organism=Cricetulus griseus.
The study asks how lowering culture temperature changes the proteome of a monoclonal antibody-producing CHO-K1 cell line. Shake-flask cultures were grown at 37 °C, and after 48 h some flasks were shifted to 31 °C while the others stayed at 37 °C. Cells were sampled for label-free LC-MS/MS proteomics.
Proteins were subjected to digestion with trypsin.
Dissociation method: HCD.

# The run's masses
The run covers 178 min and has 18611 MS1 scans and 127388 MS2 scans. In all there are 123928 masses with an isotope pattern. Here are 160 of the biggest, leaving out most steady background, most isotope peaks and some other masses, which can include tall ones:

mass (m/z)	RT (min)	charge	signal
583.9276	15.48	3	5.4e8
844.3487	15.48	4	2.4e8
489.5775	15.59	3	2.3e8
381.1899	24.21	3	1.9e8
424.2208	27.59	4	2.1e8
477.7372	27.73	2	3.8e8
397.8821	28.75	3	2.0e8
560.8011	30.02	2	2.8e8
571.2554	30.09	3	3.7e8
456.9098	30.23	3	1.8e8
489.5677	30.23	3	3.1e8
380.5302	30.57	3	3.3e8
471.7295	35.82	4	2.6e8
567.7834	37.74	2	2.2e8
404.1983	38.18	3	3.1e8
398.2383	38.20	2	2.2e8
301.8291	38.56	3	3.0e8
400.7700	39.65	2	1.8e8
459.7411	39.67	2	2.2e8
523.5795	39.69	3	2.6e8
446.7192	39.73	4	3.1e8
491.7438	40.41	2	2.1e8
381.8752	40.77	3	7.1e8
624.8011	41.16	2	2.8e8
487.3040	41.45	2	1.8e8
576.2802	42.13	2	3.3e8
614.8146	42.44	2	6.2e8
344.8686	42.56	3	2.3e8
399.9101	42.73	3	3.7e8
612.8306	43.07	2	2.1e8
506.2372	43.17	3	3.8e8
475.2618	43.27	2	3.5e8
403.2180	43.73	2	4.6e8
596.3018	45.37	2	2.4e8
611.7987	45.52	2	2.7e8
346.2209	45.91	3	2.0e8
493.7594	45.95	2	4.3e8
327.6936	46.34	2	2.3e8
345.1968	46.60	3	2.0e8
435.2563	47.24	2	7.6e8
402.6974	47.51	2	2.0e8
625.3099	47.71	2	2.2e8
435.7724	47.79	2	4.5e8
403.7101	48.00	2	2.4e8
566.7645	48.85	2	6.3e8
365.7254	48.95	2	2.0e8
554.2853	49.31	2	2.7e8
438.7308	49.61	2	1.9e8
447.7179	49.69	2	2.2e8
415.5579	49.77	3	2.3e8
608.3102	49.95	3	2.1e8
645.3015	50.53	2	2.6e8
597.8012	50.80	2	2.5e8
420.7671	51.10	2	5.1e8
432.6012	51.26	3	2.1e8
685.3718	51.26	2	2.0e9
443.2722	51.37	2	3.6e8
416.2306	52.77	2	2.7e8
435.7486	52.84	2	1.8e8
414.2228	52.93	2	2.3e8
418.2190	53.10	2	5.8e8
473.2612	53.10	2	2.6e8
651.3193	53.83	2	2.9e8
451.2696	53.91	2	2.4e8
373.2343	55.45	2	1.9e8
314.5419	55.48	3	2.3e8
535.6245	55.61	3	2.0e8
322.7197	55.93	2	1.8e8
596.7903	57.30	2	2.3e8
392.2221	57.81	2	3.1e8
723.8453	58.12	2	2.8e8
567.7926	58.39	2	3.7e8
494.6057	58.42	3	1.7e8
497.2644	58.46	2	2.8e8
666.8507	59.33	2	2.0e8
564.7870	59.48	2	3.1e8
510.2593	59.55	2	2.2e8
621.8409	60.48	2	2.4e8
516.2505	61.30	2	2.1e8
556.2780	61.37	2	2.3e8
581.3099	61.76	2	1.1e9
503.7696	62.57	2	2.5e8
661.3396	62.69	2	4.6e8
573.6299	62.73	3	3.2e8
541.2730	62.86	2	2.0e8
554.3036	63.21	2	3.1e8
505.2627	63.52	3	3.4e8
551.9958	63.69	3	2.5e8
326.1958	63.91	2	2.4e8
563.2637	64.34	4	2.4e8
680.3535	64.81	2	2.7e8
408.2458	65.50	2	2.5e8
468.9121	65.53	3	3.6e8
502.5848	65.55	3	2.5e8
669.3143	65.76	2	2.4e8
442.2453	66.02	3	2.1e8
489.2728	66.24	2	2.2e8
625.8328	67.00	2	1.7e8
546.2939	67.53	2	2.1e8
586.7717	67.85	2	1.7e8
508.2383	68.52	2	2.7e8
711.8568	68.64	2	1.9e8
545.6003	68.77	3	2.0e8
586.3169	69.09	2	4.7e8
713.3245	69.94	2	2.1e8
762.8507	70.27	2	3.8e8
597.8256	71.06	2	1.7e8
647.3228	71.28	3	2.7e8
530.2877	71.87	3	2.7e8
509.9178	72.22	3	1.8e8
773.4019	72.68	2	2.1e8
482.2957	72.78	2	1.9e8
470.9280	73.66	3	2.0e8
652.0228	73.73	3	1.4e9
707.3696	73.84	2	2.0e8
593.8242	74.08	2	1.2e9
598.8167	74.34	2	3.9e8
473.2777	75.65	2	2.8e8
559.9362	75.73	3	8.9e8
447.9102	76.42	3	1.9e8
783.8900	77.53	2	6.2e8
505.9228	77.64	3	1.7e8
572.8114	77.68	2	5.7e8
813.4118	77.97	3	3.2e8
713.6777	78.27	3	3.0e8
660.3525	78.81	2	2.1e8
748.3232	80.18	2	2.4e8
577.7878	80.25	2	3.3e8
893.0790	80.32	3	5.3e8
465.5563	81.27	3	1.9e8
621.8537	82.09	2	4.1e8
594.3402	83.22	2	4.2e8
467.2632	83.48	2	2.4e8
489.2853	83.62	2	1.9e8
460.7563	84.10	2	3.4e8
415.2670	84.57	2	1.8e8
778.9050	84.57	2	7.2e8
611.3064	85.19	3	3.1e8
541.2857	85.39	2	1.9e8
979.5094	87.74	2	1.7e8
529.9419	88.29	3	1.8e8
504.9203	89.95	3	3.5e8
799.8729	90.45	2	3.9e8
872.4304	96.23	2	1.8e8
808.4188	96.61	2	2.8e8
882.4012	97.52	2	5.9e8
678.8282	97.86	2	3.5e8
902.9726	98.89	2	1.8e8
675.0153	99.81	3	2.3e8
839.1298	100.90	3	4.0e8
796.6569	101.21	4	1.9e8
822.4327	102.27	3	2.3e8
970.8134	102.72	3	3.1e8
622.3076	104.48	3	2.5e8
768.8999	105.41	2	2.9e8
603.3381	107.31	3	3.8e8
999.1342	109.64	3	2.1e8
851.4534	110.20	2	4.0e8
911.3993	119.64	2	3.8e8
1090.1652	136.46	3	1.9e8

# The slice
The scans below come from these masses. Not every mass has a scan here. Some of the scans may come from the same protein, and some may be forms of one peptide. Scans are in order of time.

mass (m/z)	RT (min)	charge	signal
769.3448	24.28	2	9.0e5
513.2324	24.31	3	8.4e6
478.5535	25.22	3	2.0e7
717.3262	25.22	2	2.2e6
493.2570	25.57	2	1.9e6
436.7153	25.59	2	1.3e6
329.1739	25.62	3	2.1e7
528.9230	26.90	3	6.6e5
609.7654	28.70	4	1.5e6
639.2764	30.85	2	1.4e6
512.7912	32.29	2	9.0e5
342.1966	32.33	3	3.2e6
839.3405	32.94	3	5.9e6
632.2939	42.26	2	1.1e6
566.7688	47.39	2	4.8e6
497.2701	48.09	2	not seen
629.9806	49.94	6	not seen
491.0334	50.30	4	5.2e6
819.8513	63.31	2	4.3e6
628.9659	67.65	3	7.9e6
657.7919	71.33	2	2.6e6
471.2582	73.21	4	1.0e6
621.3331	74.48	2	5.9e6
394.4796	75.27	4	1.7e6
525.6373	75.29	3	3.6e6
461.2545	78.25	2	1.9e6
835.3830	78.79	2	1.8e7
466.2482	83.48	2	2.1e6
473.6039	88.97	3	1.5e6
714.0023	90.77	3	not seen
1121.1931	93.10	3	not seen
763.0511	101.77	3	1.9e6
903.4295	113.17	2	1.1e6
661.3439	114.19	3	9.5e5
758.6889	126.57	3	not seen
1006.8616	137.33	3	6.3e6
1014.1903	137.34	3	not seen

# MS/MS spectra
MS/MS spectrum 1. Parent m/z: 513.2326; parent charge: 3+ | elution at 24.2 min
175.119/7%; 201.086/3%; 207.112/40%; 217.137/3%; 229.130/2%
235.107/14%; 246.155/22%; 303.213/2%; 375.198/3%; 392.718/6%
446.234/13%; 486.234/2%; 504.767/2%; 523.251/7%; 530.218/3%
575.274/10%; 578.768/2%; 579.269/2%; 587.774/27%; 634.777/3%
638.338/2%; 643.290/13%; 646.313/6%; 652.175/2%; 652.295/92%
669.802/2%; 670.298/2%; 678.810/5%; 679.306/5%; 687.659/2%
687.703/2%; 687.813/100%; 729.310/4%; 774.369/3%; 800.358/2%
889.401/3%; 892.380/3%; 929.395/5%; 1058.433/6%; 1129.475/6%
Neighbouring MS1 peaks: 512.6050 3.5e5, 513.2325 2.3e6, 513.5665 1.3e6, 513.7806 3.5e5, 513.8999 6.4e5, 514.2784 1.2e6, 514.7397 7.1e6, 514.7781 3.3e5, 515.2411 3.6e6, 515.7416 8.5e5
Peak identities: y1 = 175.119 | internal AE = 201.086 | a2 = 207.112 | y2-NH3 = 229.130 | b2 = 235.107 | y2 = 246.155 | y3 = 375.198 | y4 = 446.234 | y9(2+) = 523.251 | internal EERD = 530.218 | y5 = 575.274 | y10-H2O(2+) = 578.768 | y10-H2O(2+) M+1 = 579.269 | y10(2+) = 587.774 | y11-H2O(2+) = 643.290 | y6 = 646.313 | y11(2+) = 652.295 | y12-H2O(2+) = 678.810 | y12-NH3(2+) = 679.306 | y12(2+) = 687.813 | y7 = 774.369 | y8 = 889.401 | b7 = 892.380
Candidate peptides:
1) YAEERDQAEAEAR, confident

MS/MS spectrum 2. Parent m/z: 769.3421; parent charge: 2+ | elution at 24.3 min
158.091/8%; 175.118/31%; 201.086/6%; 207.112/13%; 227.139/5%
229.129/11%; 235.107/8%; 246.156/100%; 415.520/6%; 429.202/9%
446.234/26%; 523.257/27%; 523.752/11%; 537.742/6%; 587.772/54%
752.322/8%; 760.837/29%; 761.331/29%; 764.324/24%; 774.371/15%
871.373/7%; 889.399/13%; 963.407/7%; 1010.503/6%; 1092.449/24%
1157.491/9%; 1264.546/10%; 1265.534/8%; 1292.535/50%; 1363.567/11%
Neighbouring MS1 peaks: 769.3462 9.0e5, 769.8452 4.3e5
The same neutral mass as scan 1, at another charge and at about the same time. The peaks in common include that scan's b2, y1, y2, y4, y7, y8, y9(2+) and y10(2+).
Peak identities: y1-NH3 = 158.091 | y1 = 175.118 | internal AE = 201.086 | a2 = 207.112 | y2-NH3 = 229.129 | b2 = 235.107 | y2 = 246.156 | y4-NH3 = 429.202 | y4 = 446.234 | y9(2+) = 523.257 | y10(2+) = 587.772 | prec-NH3(2+) = 760.837 | b6 = 764.324 | y7 = 774.371 | y8 = 889.399 | b8 = 963.407 | b9 = 1092.449 | a11 = 1264.546 | b11 = 1292.535 | b12 = 1363.567
Candidate peptides:
1) YAEERDQAEAEAR, confident

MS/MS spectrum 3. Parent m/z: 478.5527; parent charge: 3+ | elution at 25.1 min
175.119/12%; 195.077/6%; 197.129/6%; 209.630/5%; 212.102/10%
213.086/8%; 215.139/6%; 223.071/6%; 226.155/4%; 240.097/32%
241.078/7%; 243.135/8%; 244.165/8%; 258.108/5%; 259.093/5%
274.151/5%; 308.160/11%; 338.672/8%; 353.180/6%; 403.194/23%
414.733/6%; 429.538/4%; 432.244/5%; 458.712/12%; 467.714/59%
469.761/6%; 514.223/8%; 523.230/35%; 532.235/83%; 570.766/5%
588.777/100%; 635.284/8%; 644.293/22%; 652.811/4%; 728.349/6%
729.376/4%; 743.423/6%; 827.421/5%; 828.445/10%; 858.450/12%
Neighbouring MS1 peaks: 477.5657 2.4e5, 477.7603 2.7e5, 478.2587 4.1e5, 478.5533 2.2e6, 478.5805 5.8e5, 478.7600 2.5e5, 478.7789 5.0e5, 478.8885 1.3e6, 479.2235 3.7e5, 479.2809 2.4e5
Peak identities: y1 = 175.119 | y3(2+) = 209.630 | internal LE-CO = 215.139 | b2-H2O = 240.097 | internal LE = 243.135 | b2 = 258.108 | internal EE = 259.093 | y4(2+) = 274.151 | y5(2+) = 338.672 | b3-H2O = 353.180 | y6(2+) = 403.194 | y7-H2O(2+) = 458.712 | y7(2+) = 467.714 | y8-H2O(2+) = 523.230 | y8(2+) = 532.235 | y9(2+) = 588.777 | y10-NH3(2+) = 644.293 | y10(2+) = 652.811
Candidate peptides:
1) EQLEEEEESRR, confident

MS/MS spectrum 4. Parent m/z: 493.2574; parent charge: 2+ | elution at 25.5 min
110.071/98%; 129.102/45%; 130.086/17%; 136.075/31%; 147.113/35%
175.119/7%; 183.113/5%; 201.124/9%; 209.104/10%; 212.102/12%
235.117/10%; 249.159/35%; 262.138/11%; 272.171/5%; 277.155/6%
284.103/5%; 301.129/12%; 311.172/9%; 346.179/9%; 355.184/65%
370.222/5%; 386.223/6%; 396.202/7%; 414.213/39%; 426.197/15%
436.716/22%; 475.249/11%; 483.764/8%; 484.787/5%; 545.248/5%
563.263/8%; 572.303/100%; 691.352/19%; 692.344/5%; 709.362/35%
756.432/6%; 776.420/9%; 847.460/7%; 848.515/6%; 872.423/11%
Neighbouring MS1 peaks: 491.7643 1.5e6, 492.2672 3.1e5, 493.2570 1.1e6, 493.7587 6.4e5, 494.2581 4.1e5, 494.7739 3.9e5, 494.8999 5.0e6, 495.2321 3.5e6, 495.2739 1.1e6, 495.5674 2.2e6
Peak identities: imm H = 110.071 | y1-H2O = 129.102 | y1-NH3 = 130.086 | imm Y = 136.075 | y1 = 147.113 | internal PN = 212.102 | internal HP = 235.117 | a2 = 249.159 | y2 = 262.138 | b2 = 277.155 | internal YH = 301.129 | internal PNV = 311.172 | y6-H2O(2+) = 346.179 | y6(2+) = 355.184 | b3-H2O = 396.202 | b3 = 414.213 | internal PNVD = 426.197 | y7(2+) = 436.716 | y4 = 475.249 | y5 = 572.303 | y6-H2O = 691.352 | y6 = 709.362 | y7 = 872.423
Candidate peptides:
1) IYHPNVDK, confident

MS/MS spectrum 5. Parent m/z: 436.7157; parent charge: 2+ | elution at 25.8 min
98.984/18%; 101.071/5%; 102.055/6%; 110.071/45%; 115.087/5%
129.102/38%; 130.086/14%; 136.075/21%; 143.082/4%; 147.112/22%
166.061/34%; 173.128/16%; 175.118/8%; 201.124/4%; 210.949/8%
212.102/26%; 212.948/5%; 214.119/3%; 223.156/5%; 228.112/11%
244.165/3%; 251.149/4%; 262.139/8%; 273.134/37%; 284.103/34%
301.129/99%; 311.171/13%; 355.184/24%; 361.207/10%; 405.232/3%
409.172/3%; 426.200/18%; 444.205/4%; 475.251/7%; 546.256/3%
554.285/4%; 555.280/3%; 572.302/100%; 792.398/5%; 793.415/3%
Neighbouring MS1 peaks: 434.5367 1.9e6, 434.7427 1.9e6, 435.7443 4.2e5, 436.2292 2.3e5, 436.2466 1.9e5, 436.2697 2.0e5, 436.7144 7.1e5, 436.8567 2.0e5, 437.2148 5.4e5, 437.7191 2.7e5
Compared with scan 4, this peptide measures about 113.08 Da lighter. The two peak together, so the shorter may have broken off the longer in the ion source. Shared peaks include that scan's y1, y2, y4, y5 and y6(2+). Shifted by that mass: scan 4's b3 to 301.129 (b2 here).
Peak identities: imm H = 110.071 | y1-H2O = 129.102 | y1-NH3 = 130.086 | imm Y = 136.075 | y1 = 147.112 | internal PN = 212.102 | internal NV = 214.119 | y2 = 262.139 | a2 = 273.134 | b2 = 301.129 | internal PNV = 311.171 | y6(2+) = 355.184 | y3 = 361.207 | internal PNVD = 426.200 | y4 = 475.251 | y5-NH3 = 555.280 | y5 = 572.302
Candidate peptides:
1) YHPNVDK, confident

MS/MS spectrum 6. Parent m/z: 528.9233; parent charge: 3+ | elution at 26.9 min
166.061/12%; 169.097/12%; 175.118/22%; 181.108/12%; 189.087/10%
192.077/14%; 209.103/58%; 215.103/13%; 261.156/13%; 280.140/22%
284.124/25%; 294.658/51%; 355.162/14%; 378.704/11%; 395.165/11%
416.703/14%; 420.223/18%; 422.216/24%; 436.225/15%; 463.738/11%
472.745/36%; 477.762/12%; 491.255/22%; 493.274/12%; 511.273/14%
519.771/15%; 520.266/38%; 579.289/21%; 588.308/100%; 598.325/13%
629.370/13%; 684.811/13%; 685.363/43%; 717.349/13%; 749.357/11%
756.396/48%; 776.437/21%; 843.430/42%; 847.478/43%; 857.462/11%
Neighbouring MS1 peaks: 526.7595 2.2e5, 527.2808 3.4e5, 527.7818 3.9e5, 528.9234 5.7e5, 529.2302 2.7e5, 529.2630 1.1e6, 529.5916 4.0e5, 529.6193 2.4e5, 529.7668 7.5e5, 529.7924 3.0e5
Peak identities: y1 = 175.118 | y6(2+) = 294.658 | b3 = 395.165 | y4 = 420.223 | y5 = 491.255 | b5 = 579.289 | y6 = 588.308 | y7 = 717.349 | b7-H2O = 749.357
Candidate peptides:
1) EHQLASTTEPATGSR, confident

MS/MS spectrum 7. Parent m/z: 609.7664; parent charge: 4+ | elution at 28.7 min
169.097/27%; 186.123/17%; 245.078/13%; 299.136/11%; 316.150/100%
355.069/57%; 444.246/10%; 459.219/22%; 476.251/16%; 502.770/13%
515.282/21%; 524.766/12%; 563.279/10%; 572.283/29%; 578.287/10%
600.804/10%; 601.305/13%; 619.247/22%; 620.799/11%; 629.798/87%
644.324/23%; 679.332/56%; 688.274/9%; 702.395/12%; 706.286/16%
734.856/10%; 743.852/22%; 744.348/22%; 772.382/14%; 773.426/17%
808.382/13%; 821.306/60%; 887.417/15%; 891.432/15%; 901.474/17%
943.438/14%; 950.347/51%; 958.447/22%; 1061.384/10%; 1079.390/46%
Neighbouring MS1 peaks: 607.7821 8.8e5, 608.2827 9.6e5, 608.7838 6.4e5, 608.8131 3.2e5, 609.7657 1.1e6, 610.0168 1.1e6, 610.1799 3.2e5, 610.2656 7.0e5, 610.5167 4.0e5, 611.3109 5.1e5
Peak identities: b2-NH3 = 169.097 | b2 = 186.123 | internal DE = 245.078 | y3 = 316.150 | y4 = 444.246 | b5 = 459.219 | y5 = 515.282 | y12-H2O(2+) = 563.279 | y12(2+) = 572.283 | b6 = 619.247 | y13-H2O(2+) = 620.799 | y13(2+) = 629.798 | y6 = 644.324 | y14(2+) = 679.332 | b7-H2O = 688.274 | b7 = 706.286 | y15-H2O(2+) = 734.856 | y15(2+) = 743.852 | y15(2+) M+1 = 744.348 | y8 = 772.382 | y16(2+) = 808.382 | b8 = 821.306 | y9 = 887.417 | b9 = 950.347 | y10 = 958.447 | b10-H2O = 1061.384 | b10 = 1079.390
Candidate peptides:
1) KGTGDC(cam)SDEEVDGKADGAEAKPAE, confident

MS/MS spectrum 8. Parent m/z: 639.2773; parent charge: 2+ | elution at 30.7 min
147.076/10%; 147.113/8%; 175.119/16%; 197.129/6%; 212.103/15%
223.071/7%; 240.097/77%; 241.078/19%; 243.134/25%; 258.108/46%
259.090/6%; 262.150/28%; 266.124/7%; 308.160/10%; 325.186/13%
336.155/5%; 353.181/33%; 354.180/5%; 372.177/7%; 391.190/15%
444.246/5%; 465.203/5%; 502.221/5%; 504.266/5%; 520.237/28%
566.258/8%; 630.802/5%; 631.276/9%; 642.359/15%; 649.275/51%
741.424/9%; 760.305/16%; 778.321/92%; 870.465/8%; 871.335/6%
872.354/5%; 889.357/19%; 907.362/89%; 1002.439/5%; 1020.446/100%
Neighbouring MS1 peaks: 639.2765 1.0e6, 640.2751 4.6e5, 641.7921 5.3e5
Peak identities: y1 = 175.119 | b2-H2O = 240.097 | b2-NH3 = 241.078 | internal LE = 243.134 | b2 = 258.108 | internal EE = 259.090 | y2 = 262.150 | b3-H2O = 353.181 | internal LEE = 372.177 | y3 = 391.190 | y4-H2O = 502.221 | y4 = 520.237 | y5 = 649.275 | y6-H2O = 760.305 | y6 = 778.321 | y7-H2O = 889.357 | y7 = 907.362 | y8-H2O = 1002.439 | y8 = 1020.446
Candidate peptides:
1) EQLEEEEESR, confident

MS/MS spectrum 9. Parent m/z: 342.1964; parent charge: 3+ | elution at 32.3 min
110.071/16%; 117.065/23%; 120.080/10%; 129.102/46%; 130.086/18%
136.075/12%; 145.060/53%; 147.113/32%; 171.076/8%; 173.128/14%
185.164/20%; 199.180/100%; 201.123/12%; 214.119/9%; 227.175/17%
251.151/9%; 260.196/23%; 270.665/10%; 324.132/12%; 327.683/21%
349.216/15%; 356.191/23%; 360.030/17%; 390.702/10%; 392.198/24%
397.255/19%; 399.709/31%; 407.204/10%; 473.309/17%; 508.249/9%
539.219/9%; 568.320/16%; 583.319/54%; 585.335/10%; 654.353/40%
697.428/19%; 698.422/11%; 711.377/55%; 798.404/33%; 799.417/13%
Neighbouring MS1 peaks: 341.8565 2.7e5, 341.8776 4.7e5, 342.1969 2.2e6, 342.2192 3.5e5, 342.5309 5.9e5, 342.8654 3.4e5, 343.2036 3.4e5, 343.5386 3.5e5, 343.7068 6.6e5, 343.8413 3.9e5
Peak identities: imm H = 110.071 | internal SG-CO = 117.065 | y1-H2O = 129.102 | y1-NH3 = 130.086 | internal SG = 145.060 | y1 = 147.113 | internal LS-CO = 173.128 | a2 = 199.180 | internal LS = 201.123 | b2 = 227.175 | internal HL = 251.151 | y2 = 260.196 | internal GEH = 324.132 | y6(2+) = 327.683 | y7(2+) = 356.191 | y8-H2O(2+) = 390.702 | y3 = 397.255 | y8(2+) = 399.709 | y5 = 583.319 | y6 = 654.353 | y7 = 711.377 | y8 = 798.404
Candidate peptides:
1) LLSGAGEHLK, confident

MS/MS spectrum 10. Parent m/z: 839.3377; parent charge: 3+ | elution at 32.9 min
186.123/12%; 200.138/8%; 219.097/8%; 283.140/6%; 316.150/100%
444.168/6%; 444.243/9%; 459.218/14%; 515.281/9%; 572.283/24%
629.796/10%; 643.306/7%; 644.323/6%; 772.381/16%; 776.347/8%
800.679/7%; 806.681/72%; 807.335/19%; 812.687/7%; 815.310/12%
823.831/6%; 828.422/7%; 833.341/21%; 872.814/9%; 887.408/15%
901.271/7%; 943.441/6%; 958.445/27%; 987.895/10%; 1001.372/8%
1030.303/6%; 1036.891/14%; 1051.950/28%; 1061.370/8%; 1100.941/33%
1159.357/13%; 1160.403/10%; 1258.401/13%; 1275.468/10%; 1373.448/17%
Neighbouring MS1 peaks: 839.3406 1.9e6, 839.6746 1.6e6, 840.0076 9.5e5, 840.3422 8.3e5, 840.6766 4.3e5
Compared with scan 7, this peptide measures about 79.95 Da heavier. Recurring here: scan 7's y4, y5, y6, y8, y9, y10, y12(2+) and y13(2+). Shifted by that mass: that scan's b8 to 901.271, b10 to 1159.357.
Peak identities: b2 = 186.123 | internal KA = 200.138 | y2 = 219.097 | y3 = 316.150 | y4 = 444.243 | b5 = 459.218 | y5 = 515.281 | y12(2+) = 572.283 | y13(2+) = 629.796 | y6 = 644.323 | y8 = 772.381 | prec-H3PO4(3+) = 806.681 | b15(2+) = 815.310 | b16-H3PO4(2+) = 823.831 | prec-H2O(3+) = 833.341 | b16(2+) = 872.814 | y9 = 887.408 | b8 = 901.271 | y10 = 958.445 | b20-H3PO4(2+) = 987.895 | b19(2+) = 1001.372 | b20(2+) = 1036.891 | b21-H3PO4(2+) = 1051.950 | b21(2+) = 1100.941 | b10 = 1159.357 | b12-H3PO4 = 1275.468 | b12 = 1373.448
Candidate peptides:
1) KGTGDC(cam)S(ph)DEEVDGKADGAEAKPAE, fairly confident

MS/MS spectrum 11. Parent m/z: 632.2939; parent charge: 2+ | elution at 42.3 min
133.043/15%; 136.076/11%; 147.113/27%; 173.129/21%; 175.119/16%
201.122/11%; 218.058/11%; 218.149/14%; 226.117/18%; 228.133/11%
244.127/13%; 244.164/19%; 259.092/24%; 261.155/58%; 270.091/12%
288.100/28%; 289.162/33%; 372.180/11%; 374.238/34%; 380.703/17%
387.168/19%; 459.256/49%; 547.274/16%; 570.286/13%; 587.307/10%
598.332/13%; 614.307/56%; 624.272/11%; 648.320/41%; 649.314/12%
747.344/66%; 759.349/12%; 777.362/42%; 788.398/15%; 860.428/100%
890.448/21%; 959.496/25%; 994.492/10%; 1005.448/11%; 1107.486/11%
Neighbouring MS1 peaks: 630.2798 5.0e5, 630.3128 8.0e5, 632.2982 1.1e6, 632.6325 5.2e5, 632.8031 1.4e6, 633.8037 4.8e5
Peak identities: imm C(cam) = 133.043 | y1 = 147.113 | y2-NH3 = 201.122 | y2 = 218.149 | y5 = 547.274 | y6 = 648.320 | y7-H2O = 759.349 | y7 = 777.362 | y8 = 890.448 | y10 = 1107.486
Candidate peptides:
1) GVGC(cam)LETAEEAK, confident

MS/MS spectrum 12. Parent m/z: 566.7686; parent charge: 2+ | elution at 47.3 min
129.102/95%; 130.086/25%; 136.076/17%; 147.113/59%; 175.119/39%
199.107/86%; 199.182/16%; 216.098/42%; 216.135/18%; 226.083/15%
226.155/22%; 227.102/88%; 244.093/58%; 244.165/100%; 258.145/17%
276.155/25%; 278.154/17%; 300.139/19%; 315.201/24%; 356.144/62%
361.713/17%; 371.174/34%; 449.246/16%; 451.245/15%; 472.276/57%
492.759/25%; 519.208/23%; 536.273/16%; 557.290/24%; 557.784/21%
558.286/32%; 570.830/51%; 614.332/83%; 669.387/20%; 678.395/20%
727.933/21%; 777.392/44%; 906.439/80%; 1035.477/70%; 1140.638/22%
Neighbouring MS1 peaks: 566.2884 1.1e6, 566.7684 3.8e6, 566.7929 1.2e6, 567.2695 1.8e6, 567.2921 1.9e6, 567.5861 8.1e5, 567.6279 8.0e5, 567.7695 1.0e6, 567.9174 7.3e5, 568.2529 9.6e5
Peak identities: y1-H2O = 129.102 | y1-NH3 = 130.086 | imm Y = 136.076 | y1 = 147.113 | a2 = 199.107 | y2-H2O = 226.155 | b2 = 227.102 | y2 = 244.165 | internal PMA = 300.139 | y3 = 315.201 | b3 = 356.144 | internal PMAA = 371.174 | b4 = 519.208 | y6 = 614.332 | y7 = 777.392 | y8 = 906.439 | y9 = 1035.477
Candidate peptides:
1) PEEYPMAAPK, confident

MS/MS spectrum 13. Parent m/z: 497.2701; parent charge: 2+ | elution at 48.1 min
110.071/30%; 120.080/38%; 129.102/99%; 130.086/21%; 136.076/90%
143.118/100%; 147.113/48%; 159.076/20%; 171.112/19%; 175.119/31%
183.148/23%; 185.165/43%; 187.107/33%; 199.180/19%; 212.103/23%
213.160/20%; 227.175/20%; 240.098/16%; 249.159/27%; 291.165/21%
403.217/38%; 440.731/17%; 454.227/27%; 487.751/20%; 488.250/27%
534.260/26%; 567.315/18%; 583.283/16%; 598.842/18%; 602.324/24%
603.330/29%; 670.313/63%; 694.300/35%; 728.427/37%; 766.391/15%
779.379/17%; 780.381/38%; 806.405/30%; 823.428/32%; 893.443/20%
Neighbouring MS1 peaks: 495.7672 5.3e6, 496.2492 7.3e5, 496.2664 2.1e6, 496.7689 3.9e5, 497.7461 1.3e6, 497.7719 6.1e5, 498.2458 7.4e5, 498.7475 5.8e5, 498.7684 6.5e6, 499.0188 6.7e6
Peak identities: y1-H2O = 129.102 | y1-NH3 = 130.086 | imm Y = 136.076 | a2 = 143.118 | y1 = 147.113 | b2 = 171.112 | y3 = 291.165 | y7-H2O(2+) = 403.217 | y4 = 454.227 | y5 = 567.315 | y7-NH3 = 806.405 | y7 = 823.428
Candidate peptides:
1) GIQQLYGSK, confident

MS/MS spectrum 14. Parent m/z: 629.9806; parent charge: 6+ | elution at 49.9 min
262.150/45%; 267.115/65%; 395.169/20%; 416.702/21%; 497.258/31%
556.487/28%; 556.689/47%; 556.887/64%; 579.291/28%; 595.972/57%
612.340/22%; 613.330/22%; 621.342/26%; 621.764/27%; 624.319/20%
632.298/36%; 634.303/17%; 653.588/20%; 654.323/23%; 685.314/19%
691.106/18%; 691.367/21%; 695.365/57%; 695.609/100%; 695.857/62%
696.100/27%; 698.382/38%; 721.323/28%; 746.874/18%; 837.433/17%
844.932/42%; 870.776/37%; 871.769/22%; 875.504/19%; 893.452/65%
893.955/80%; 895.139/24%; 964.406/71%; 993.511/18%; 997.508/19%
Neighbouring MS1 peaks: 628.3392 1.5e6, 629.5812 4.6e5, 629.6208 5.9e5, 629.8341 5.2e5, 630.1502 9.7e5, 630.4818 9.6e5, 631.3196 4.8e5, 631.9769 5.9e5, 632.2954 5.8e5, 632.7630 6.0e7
Peak identities: b3 = 395.169 | b5 = 579.291 | y17(3+) = 595.972 | y8-H2O = 698.382 | y14(2+) = 746.874 | y16(2+) = 844.932 | y25(3+) = 870.776 | y17(2+) = 893.452 | y17(2+) M+1 = 893.955 | y19-NH3(2+) = 997.508
Candidate peptides:
1) EHQLASTTEPATGSRPTPQPPVPRPEHC(cam)EGAAAGLK, tentative

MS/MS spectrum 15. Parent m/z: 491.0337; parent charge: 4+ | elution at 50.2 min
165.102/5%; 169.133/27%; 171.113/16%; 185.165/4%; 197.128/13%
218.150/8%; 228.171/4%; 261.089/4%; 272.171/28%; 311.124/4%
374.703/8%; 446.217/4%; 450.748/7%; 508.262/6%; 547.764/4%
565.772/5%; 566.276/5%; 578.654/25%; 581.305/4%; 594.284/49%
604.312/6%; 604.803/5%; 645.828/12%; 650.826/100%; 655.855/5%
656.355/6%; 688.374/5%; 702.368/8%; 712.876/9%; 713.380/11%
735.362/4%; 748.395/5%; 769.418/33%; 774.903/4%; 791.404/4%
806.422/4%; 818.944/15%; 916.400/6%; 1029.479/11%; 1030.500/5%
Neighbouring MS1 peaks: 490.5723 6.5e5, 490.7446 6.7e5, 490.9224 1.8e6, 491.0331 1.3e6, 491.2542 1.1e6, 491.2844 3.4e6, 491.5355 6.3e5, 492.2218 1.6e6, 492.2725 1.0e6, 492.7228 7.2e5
Peak identities: y2 = 218.150 | b2 = 228.171 | y15(3+) = 578.654 | y11(2+) = 655.855 | y11(2+) M+1 = 656.355 | y12(2+) = 712.876 | y12(2+) M+1 = 713.380 | y13(2+) = 769.418 | y14(2+) = 818.944
Candidate peptides:
1) VKPVLNSIRHEDELIAK, fairly confident

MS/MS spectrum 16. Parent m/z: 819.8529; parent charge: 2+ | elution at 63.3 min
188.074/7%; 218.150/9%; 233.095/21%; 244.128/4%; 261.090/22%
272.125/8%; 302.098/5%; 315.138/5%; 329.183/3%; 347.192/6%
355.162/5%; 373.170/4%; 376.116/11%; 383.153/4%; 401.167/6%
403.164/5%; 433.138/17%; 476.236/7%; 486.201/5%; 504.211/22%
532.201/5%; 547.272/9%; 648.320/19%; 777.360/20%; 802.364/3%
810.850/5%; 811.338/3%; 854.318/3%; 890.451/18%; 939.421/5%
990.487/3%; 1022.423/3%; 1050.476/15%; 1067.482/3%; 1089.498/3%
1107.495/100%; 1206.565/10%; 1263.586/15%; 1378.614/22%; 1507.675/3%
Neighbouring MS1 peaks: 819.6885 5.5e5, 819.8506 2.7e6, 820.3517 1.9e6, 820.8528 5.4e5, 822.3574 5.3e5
Against scan 11, this peptide measures about 375.12 Da heavier. The peaks in common include that scan's y2, y5, y6, y7, y8 and y10.
Peak identities: y2 = 218.150 | a2 = 233.095 | b2 = 261.090 | internal DGV = 272.125 | internal EDG = 302.098 | y3-H2O = 329.183 | y3 = 347.192 | b3 = 376.116 | internal EDGV = 401.167 | internal C(cam)LE = 403.164 | b4 = 433.138 | y4 = 476.236 | a5 = 504.211 | b5 = 532.201 | y5 = 547.272 | y6 = 648.320 | y7 = 777.360 | prec-H2O(2+) = 810.850 | prec-NH3(2+) = 811.338 | y8 = 890.451 | y9 = 1050.476 | y10 = 1107.495 | y11 = 1206.565 | y12 = 1263.586 | y13 = 1378.614
Candidate peptides:
1) MEDGVGC(cam)LETAEEAK, confident

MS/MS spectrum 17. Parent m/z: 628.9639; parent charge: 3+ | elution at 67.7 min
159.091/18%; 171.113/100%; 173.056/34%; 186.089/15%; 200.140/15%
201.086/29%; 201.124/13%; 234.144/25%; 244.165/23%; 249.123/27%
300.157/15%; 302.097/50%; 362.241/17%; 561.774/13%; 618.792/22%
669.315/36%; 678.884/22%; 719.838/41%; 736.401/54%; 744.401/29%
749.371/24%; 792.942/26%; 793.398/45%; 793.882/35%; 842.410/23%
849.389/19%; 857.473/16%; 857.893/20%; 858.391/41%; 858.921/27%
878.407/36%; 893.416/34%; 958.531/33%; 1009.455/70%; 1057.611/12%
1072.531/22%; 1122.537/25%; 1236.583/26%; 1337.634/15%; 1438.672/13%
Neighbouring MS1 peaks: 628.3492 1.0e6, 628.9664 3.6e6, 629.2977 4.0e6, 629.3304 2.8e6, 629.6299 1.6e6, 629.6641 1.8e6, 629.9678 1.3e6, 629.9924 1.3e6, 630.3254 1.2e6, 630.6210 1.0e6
Peak identities: b2 = 171.113 | internal AE = 201.086 | y2 = 234.144 | internal FT = 249.123 | b3 = 300.157 | y3 = 362.241 | y9(2+) = 561.774 | y10(2+) = 618.792 | y11(2+) = 669.315 | y12(2+) = 719.838 | y6 = 749.371 | y14-NH3(2+) = 849.389 | y14(2+) = 857.893 | y7 = 878.407 | y15(2+) = 893.416 | y8 = 1009.455 | y9 = 1122.537 | y10 = 1236.583 | y11 = 1337.634 | y12 = 1438.672
Candidate peptides:
1) VAEFTTNLMEEEEKSK, confident

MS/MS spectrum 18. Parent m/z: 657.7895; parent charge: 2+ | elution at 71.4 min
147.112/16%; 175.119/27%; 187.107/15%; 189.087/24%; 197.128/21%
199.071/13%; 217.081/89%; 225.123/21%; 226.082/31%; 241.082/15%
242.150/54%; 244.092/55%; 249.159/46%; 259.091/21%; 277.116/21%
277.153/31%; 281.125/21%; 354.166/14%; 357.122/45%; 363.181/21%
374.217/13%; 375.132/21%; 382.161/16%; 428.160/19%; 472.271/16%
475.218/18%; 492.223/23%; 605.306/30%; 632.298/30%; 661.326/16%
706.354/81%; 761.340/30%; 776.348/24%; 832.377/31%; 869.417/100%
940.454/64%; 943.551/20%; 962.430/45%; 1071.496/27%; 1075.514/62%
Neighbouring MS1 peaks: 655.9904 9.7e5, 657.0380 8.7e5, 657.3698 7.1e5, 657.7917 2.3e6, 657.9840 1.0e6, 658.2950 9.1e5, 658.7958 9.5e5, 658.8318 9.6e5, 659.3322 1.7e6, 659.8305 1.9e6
Peak identities: y1 = 175.119 | b2-H2O = 226.082 | b2 = 244.092 | b3-H2O = 357.122 | y3 = 363.181 | b3 = 375.132 | b4-H2O = 428.160 | y4 = 492.223 | y5 = 605.306 | y6 = 706.354 | y7 = 869.417 | y8 = 940.454 | y9 = 1071.496
Candidate peptides:
1) ENMAYTIEGMR, fairly confident

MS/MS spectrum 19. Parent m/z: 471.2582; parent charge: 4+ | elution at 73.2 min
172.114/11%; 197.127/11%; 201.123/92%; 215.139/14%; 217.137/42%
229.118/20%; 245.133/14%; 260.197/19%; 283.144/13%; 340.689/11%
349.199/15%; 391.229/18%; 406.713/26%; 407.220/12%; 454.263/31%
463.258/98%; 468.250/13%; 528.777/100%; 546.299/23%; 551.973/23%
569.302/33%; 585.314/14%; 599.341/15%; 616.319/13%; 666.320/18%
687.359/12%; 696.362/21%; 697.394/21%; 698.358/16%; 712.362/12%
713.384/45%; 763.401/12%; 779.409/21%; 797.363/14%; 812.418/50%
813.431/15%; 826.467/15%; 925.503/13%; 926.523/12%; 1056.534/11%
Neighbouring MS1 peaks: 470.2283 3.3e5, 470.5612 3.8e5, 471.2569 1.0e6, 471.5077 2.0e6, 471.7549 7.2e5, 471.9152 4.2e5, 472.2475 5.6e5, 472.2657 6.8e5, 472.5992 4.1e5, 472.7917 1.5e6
Peak identities: a2 = 201.123 | internal LM-CO = 217.137 | b2 = 229.118 | internal LM = 245.133 | y2 = 260.197 | y6-NH3(2+) = 340.689 | y6(2+) = 349.199 | y7(2+) = 406.713 | y8(2+) = 463.258 | y9(2+) = 528.777 | y14(3+) = 551.973 | y5 = 569.302 | y10(2+) = 585.314 | b5 = 599.341 | b6-NH3 = 696.362 | y6 = 697.394 | y12-NH3(2+) = 698.358 | b6 = 713.384 | y13(2+) = 763.401 | y7 = 812.418 | b7 = 826.467 | y8 = 925.503 | y9 = 1056.534
Candidate peptides:
1) DLKLENLMLDKDGHIK, fairly confident
2) DIKLENLMLDKDGHIK, doubtful
Leucine and isoleucine cannot be told apart here.

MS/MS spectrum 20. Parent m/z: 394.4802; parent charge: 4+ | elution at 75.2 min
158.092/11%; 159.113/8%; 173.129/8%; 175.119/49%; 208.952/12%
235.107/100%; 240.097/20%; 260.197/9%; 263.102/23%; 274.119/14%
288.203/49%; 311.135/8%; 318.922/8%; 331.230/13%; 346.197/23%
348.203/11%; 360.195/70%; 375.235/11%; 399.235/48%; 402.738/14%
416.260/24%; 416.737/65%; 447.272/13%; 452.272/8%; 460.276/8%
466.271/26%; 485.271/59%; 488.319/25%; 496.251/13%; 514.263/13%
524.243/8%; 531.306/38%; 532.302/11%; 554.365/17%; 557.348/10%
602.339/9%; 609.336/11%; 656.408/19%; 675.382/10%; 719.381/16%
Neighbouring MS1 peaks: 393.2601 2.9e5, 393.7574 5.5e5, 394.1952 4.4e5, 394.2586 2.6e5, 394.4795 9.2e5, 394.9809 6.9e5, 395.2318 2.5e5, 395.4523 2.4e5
Peak identities: y1-NH3 = 158.092 | y1 = 175.119 | y2 = 288.203 | internal PHL = 348.203 | b7(2+) = 360.195 | y3-NH3 = 399.235 | y3 = 416.260 | b8(2+) = 416.737 | internal PHLV = 447.272 | b9(2+) = 466.271 | b5 = 485.271 | y4-NH3 = 514.263 | internal PHLVLD = 675.382 | b7 = 719.381
Candidate peptides:
1) AGKLDPHLVLDQLR, confident

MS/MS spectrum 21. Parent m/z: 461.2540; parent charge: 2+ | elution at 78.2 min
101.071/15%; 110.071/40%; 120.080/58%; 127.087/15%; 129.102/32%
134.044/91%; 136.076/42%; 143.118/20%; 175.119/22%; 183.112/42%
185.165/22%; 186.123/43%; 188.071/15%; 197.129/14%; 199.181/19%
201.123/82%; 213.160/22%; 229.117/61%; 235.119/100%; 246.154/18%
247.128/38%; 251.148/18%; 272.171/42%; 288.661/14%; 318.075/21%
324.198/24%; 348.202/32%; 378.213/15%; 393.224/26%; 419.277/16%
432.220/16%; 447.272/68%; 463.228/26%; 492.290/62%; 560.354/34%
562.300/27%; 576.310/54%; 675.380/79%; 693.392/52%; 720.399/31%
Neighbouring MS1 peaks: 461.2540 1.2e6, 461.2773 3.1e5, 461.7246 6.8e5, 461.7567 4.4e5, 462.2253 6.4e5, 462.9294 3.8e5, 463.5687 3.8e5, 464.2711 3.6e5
Peak identities: imm H = 110.071 | y1 = 134.044 | a2 = 201.123 | b2 = 229.117 | y2 = 247.128 | b5(2+) = 288.661 | internal PHL = 348.202 | internal PHLV = 447.272 | b4 = 463.228 | internal PHLVL = 560.354 | b5 = 576.310 | b6 = 675.380 | y6 = 693.392
Candidate peptides:
1) LDPHLVLD, confident

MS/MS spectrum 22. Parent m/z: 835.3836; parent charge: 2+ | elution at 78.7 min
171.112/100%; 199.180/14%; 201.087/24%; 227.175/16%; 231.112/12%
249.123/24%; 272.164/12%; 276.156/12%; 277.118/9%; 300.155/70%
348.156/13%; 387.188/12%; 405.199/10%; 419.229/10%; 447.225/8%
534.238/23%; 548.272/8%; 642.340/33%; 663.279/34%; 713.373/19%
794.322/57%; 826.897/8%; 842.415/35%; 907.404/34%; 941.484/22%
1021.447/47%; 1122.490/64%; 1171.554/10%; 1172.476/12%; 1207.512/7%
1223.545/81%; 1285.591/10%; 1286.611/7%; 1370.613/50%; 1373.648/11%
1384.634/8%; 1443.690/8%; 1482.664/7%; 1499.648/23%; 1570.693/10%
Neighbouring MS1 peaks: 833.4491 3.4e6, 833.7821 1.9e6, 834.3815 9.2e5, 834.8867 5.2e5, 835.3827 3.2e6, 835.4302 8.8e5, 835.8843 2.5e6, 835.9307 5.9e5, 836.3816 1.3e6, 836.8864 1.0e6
Against scan 17, the neutral mass is about 215.12 Da lighter. Recurring here: scan 17's b2 and b3. Shifted by that mass: scan 17's y7 to 663.279 (y5 here), y8 to 794.322 (y6 here), y9 to 907.404 (y7 here), y10 to 1021.447 (y8 here), y12 to 1223.545 (y10 here).
Peak identities: b2 = 171.112 | internal AE = 201.087 | internal FT-H2O = 231.112 | internal FT = 249.123 | a3 = 272.164 | y2 = 276.156 | internal EF = 277.118 | b3 = 300.155 | internal AEF = 348.156 | y3-H2O = 387.188 | y3 = 405.199 | a4 = 419.229 | b4 = 447.225 | y4 = 534.238 | b5 = 548.272 | y5 = 663.279 | y6 = 794.322 | y7 = 907.404 | y8 = 1021.447 | y9 = 1122.490 | y10 = 1223.545 | y11 = 1370.613 | y12 = 1499.648 | y13 = 1570.693
Candidate peptides:
1) VAEFTTNLMEEEEK, confident

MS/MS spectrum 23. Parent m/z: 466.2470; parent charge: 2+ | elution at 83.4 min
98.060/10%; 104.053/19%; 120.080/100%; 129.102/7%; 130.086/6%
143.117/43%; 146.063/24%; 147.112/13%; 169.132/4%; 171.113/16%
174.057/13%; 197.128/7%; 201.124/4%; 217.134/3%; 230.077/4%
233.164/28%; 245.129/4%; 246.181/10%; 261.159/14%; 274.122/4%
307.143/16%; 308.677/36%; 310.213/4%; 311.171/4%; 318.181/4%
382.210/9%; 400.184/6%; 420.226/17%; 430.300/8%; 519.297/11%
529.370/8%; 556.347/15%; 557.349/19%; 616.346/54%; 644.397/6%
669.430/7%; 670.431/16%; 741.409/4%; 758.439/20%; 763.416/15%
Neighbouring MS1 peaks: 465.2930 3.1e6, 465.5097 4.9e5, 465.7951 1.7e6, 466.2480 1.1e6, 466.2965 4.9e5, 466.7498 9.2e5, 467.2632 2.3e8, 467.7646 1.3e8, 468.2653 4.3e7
Peak identities: imm M = 104.053 | y1-H2O = 129.102 | y1-NH3 = 130.086 | a1 = 146.063 | y1 = 147.112 | b1 = 174.057 | y2 = 246.181 | internal NDVA = 400.184 | y4 = 430.300 | y5 = 529.370 | y6 = 644.397 | y7-NH3 = 741.409 | y7 = 758.439
Candidate peptides:
1) (ac)-MNDVAIVK, confident

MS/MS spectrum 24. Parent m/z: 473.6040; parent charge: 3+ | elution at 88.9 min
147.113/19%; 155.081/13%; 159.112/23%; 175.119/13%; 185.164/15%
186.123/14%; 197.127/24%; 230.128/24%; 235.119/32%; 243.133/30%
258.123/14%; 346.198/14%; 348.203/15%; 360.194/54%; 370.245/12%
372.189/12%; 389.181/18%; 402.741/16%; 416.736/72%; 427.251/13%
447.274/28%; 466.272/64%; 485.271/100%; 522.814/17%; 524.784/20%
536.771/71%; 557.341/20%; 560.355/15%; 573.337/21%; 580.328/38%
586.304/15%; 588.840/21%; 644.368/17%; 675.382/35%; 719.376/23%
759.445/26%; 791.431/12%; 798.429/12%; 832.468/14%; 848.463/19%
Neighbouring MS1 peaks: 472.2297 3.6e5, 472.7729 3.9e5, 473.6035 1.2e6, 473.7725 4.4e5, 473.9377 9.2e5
Against scan 20, this peptide measures about 156.10 Da lighter. The peaks in common include that scan's b5, b7, b7(2+), b8(2+) and b9(2+).
Peak identities: internal GK = 186.123 | internal PH = 235.119 | y2-NH3 = 243.133 | internal PHL = 348.203 | b7(2+) = 360.194 | b4 = 370.245 | b8(2+) = 416.736 | internal PHLV = 447.274 | b9(2+) = 466.272 | b5 = 485.271 | b10(2+) = 522.814 | internal PHLVL = 560.355 | b11(2+) = 580.328 | internal PHLVLD = 675.382 | b7 = 719.376 | b8 = 832.468
Candidate peptides:
1) AGKLDPHLVLDQL, confident

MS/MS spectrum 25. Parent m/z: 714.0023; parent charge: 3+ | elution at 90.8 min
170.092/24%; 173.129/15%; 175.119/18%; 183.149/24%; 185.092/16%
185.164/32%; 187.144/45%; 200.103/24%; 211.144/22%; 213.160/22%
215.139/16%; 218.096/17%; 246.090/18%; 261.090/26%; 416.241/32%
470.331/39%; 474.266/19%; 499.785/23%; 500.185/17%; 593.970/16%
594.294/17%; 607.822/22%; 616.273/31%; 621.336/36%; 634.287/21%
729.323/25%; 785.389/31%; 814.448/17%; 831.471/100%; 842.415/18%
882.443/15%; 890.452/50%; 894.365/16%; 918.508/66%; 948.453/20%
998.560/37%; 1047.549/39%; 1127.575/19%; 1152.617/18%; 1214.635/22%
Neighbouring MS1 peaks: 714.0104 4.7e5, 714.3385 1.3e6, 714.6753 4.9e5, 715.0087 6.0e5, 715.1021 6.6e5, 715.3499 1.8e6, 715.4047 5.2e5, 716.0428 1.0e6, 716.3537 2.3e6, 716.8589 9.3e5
Peak identities: y1 = 175.119 | a2 = 218.096 | b2 = 246.090 | y16(3+) = 593.970 | y6 = 729.323 | y14(2+) = 785.389 | y7 = 842.415 | y16(2+) = 890.452 | y10 = 1127.575
Candidate peptides:
1) NMDPLNDNVATLLHQSSDR, fairly confident
Probably co-isolated: QSSMTVMEAQESPLFNNVK, 3+, precursor 714.01. Ions: y4 = 474.266 | y5 = 621.336 | b6 = 634.287 | y7 = 831.471 | b8 = 894.365 | y8 = 918.508 | y9 = 1047.549

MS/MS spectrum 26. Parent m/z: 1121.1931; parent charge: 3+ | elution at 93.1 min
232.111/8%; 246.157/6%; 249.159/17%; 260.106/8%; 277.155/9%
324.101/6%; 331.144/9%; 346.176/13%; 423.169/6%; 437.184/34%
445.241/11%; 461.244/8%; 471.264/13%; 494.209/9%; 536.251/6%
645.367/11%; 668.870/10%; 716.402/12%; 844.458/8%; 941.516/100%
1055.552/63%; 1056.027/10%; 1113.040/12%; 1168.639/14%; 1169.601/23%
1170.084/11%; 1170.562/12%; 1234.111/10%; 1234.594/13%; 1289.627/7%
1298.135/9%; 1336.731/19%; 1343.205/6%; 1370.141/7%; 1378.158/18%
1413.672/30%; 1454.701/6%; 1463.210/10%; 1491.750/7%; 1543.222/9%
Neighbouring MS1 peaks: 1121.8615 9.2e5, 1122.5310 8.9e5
Peak identities: internal C(cam)V-CO = 232.111 | y2 = 246.157 | a2 = 249.159 | internal C(cam)V = 260.106 | b2 = 277.155 | internal YC(cam) = 324.101 | internal C(cam)VA = 331.144 | internal YC(cam)V = 423.169 | b3 = 437.184 | y4 = 461.244 | y9(2+) = 471.264 | internal YC(cam)VA = 494.209 | b4 = 536.251 | y6 = 645.367 | y13(2+) = 668.870 | y7 = 716.402 | y8 = 844.458 | y9 = 941.516 | y10 = 1055.552 | y21(2+) = 1113.040 | y11 = 1168.639 | y22(2+) = 1169.601 | y23(2+) = 1234.111 | y24-NH3(2+) = 1289.627 | y24(2+) = 1298.135 | y13 = 1336.731 | y25(2+) = 1378.158 | y26(2+) = 1413.672 | y27-NH3(2+) = 1454.701 | y27(2+) = 1463.210 | y28(2+) = 1543.222
Candidate peptides:
1) IYC(cam)VAC(cam)QELDSDVDKDNPALNPQAALSQAR, confident

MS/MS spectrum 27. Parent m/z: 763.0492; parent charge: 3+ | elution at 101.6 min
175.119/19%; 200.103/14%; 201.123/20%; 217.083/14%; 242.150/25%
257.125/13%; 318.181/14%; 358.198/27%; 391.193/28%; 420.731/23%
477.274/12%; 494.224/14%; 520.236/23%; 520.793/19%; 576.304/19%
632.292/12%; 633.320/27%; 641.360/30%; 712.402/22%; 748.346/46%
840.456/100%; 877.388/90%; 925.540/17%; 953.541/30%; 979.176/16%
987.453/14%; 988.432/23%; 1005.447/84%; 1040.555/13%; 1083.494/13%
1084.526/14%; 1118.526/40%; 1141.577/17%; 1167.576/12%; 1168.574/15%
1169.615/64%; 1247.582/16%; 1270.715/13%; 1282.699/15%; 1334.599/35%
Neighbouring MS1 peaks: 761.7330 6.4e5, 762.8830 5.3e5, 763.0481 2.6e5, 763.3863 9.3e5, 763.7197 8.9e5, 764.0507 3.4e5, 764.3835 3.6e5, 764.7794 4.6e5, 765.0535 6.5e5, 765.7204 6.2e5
Peak identities: y1 = 175.119 | internal AQ = 200.103 | internal IS = 201.123 | internal SE = 217.083 | internal QI = 242.150 | y3 = 391.193 | b7(2+) = 420.731 | b8(2+) = 477.274 | y8-H2O(2+) = 494.224 | y4 = 520.236 | b9(2+) = 520.793 | b10-H2O(2+) = 576.304 | y5 = 633.320 | b5 = 641.360 | b6 = 712.402 | y6 = 748.346 | b7 = 840.456 | y7 = 877.388 | a8 = 925.540 | b8 = 953.541 | y8 = 1005.447 | y9 = 1118.526 | b10 = 1169.615 | y10 = 1247.582 | b11 = 1282.699 | y11 = 1334.599
Candidate peptides:
1) IRELEAQISELQEDLESER, confident

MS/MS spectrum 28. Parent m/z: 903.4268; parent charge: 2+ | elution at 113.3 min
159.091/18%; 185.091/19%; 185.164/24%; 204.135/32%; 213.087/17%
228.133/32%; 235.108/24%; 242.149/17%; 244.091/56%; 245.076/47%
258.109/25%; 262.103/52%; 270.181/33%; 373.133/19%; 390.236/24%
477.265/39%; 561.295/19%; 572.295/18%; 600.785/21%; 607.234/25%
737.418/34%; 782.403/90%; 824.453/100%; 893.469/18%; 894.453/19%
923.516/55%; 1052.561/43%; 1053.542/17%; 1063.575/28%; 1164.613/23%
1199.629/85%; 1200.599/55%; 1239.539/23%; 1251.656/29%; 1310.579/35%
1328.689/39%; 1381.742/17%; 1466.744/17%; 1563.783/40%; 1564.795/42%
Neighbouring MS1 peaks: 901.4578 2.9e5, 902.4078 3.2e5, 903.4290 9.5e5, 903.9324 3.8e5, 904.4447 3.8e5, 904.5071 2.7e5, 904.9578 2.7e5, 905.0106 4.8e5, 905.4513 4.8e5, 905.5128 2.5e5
Peak identities: y2 = 204.135 | b2 = 235.108 | internal DQE = 373.133 | y4 = 390.236 | y5 = 477.265 | b5 = 607.234 | y7 = 737.418 | y8 = 824.453 | y9 = 923.516 | y10 = 1052.561 | y11 = 1199.629 | y12 = 1328.689
Candidate peptides:
1) FSDQEFEVSFLSSVGK, confident
Probably co-isolated: AAVPSGASTGIYEALELR, 2+, precursor 902.97. Ions: b3 = 242.149 | y7 = 893.469 | y9 = 1063.575 | y11 = 1251.656 | y14 = 1466.744

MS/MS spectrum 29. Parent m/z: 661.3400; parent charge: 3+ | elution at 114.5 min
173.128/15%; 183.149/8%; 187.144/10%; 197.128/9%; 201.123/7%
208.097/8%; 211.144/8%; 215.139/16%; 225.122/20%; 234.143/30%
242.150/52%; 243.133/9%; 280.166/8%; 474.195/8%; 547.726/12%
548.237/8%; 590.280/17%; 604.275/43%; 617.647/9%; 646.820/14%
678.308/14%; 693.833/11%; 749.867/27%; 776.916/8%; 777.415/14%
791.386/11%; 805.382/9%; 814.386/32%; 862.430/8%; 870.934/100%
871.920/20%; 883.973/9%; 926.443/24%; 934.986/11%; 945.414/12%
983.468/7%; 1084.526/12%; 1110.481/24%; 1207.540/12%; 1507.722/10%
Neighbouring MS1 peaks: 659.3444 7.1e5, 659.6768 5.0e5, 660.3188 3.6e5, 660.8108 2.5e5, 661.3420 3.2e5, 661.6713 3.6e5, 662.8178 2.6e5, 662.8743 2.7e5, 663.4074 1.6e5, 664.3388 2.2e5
Peak identities: -
Candidate peptides: none found

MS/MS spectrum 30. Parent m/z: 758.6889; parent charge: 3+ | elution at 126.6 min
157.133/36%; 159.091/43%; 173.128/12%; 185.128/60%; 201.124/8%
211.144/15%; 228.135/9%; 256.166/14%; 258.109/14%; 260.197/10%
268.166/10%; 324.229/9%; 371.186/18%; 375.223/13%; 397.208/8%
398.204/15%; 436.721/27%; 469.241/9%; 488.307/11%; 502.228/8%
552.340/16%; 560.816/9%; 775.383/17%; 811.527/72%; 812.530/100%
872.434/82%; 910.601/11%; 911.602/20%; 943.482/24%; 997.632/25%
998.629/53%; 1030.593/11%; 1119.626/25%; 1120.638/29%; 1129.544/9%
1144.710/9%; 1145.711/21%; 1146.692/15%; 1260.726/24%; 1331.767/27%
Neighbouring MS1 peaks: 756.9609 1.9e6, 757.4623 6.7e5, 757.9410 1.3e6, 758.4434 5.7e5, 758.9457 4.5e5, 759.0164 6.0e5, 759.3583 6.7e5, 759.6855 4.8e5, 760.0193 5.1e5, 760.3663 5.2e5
Peak identities: imm W = 159.091 | internal GAE = 258.109 | b4 = 398.204 | y8(2+) = 436.721 | b5 = 469.241 | y7 = 775.383 | y8 = 872.434 | y9 = 943.482 | y10 = 1129.544
Candidate peptides:
1) (ac)-ALNGAEVDDFAWAPPTEAETK, fairly confident
Probably co-isolated: LAADFSVPLIIDIK, 2+, precursor 757.94. Ions: b2 = 185.128 | b3 = 256.166 | y2 = 260.197 | y3 = 375.223 | y4 = 488.307 | y7 = 811.527 | y8 = 910.601 | y9 = 997.632

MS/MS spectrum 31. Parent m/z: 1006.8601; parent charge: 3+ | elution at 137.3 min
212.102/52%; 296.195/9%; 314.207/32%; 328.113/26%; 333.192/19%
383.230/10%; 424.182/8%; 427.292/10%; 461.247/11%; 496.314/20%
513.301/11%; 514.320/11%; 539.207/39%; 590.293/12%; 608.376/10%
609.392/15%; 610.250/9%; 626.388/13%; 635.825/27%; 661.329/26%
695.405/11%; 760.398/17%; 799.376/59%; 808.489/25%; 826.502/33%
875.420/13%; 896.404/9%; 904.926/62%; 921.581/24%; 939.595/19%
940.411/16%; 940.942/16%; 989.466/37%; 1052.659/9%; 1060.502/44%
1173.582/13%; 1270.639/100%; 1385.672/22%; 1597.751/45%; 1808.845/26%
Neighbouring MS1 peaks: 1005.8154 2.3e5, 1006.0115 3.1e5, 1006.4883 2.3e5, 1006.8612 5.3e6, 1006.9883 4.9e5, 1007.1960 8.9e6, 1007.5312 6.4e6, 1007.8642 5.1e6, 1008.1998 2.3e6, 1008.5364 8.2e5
Peak identities: internal PN = 212.102 | b3-H2O = 296.195 | b3 = 314.207 | internal PDD = 328.113 | y2 = 333.192 | internal PNPD = 424.182 | b4 = 427.292 | y3 = 461.247 | b5-H2O = 496.314 | b5 = 514.320 | internal PNPDD = 539.207 | y4 = 590.293 | b6-H2O = 609.392 | y11(2+) = 635.825 | y5 = 661.329 | y6 = 760.398 | y14(2+) = 799.376 | b8-H2O = 808.489 | b8 = 826.502 | y7 = 875.420 | y16-NH3(2+) = 896.404 | y16(2+) = 904.926 | b9-H2O = 921.581 | b9 = 939.595 | y8 = 989.466 | b10 = 1052.659 | y9 = 1060.502 | y10 = 1173.582 | y11 = 1270.639 | y12 = 1385.672 | y14 = 1597.751 | y16 = 1808.845
Candidate peptides:
1) TVLLSIQALLSAPNPDDPLANDVAEQWK, confident

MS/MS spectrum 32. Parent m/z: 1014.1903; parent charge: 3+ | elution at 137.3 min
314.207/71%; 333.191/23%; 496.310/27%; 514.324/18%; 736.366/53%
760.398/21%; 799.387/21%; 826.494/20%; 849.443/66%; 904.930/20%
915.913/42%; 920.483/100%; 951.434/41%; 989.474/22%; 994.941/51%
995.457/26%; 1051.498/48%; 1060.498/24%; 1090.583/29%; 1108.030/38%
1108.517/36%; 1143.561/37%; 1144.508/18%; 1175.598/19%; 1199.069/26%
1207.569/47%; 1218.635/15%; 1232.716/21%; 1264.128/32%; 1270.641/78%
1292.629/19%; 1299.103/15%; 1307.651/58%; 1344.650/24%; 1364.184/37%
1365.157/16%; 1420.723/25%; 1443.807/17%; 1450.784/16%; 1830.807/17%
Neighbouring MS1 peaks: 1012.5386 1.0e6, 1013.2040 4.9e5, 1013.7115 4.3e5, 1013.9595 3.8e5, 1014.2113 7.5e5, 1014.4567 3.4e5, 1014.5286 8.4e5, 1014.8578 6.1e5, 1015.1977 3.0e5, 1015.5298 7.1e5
Peak identities: -
Candidate peptides: unidentified

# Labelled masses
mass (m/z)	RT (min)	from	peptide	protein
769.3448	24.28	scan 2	YAEERDQAEAEAR	Myh9
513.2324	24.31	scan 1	YAEERDQAEAEAR	Myh9
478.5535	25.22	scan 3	EQLEEEEESRR	Myh9
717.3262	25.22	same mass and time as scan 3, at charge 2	EQLEEEEESRR	Myh9
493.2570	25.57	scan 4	IYHPNVDK	Ube2n
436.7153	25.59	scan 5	YHPNVDK	Ube2n
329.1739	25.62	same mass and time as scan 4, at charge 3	IYHPNVDK	Ube2n
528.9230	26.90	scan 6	EHQLASTTEPATGSR	Znrd2
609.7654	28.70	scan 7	KGTGDC(cam)SDEEVDGKADGAEAKPAE	Myh9
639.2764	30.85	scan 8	EQLEEEEESR	Myh9
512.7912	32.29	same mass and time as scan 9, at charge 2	LLSGAGEHLK	Myh9
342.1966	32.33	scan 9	LLSGAGEHLK	Myh9
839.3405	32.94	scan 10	KGTGDC(cam)S(ph)DEEVDGKADGAEAKPAE	Myh9
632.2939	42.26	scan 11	GVGC(cam)LETAEEAK	Myh9
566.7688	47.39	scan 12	PEEYPMAAPK	Ube2n
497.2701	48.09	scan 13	GIQQLYGSK	MMP14
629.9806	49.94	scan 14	EHQLASTTEPATGSRPTPQPPVPRPEHC(cam)EGAAAGLK (uncertain)	Znrd2, if the peptide is right
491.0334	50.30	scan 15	VKPVLNSIRHEDELIAK	Myh9
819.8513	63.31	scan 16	MEDGVGC(cam)LETAEEAK	Myh9
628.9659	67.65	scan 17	VAEFTTNLMEEEEKSK	Myh9
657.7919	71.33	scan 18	ENMAYTIEGMR	Cytochrome b-c1 complex subunit 2, mitochondrial (G3IGA2)
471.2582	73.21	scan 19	DLKLENLMLDKDGHIK	Akt1
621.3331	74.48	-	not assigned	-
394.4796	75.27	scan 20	AGKLDPHLVLDQLR	Myh9
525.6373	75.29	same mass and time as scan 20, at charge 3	AGKLDPHLVLDQLR	Myh9
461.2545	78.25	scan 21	LDPHLVLD	Myh9
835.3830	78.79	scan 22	VAEFTTNLMEEEEK	Myh9
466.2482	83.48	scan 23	(ac)-MNDVAIVK	Akt1
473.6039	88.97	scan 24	AGKLDPHLVLDQL	Myh9
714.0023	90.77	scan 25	NMDPLNDNVATLLHQSSDR	Myh10
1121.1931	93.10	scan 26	IYC(cam)VAC(cam)QELDSDVDKDNPALNPQAALSQAR	Znrd2
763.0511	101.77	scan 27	IRELEAQISELQEDLESER	Myh9
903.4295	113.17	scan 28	FSDQEFEVSFLSSVGK	Alg11
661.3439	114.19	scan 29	not assigned	-
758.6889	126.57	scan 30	(ac)-ALNGAEVDDFAWAPPTEAETK	Znrd2
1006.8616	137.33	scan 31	TVLLSIQALLSAPNPDDPLANDVAEQWK	Ube2n
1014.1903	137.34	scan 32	not assigned	-

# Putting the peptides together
- Scans 1, 2, 3, 7, 8, 9, 10, 11, 15, 16, 17, 20, 21, 22, 24 and 27: 14 peptides of Myosin-9 (Myh9, A0A3L7I2J9). These scans cover residues 280-289, 680-693, 834-850, 1001-1016, 1106-1124, 1343-1353, 1373-1387, 1460-1472 and 1937-1960 of its 1960 residues.
- Scans 4, 5, 12 and 31: 4 peptides of Ubiquitin-conjugating enzyme E2 N (Ube2n, A0A8C2M7Y3). These scans cover residues 59-68, 75-82 and 103-130 of its 152 residues.
- Scans 6, 26 and 30: 3 peptides of Protein ZNRD2 (Znrd2, G3IGT5). These scans cover residues 2-22 and 68-112 of its 199 residues. Scan 14 may belong here too.
- Scans 19 and 23: 2 peptides of RAC-alpha serine/threonine-protein kinase (Akt1, A0A9J7GY39). These scans cover residues 1-8 and 282-297 of its 488 residues.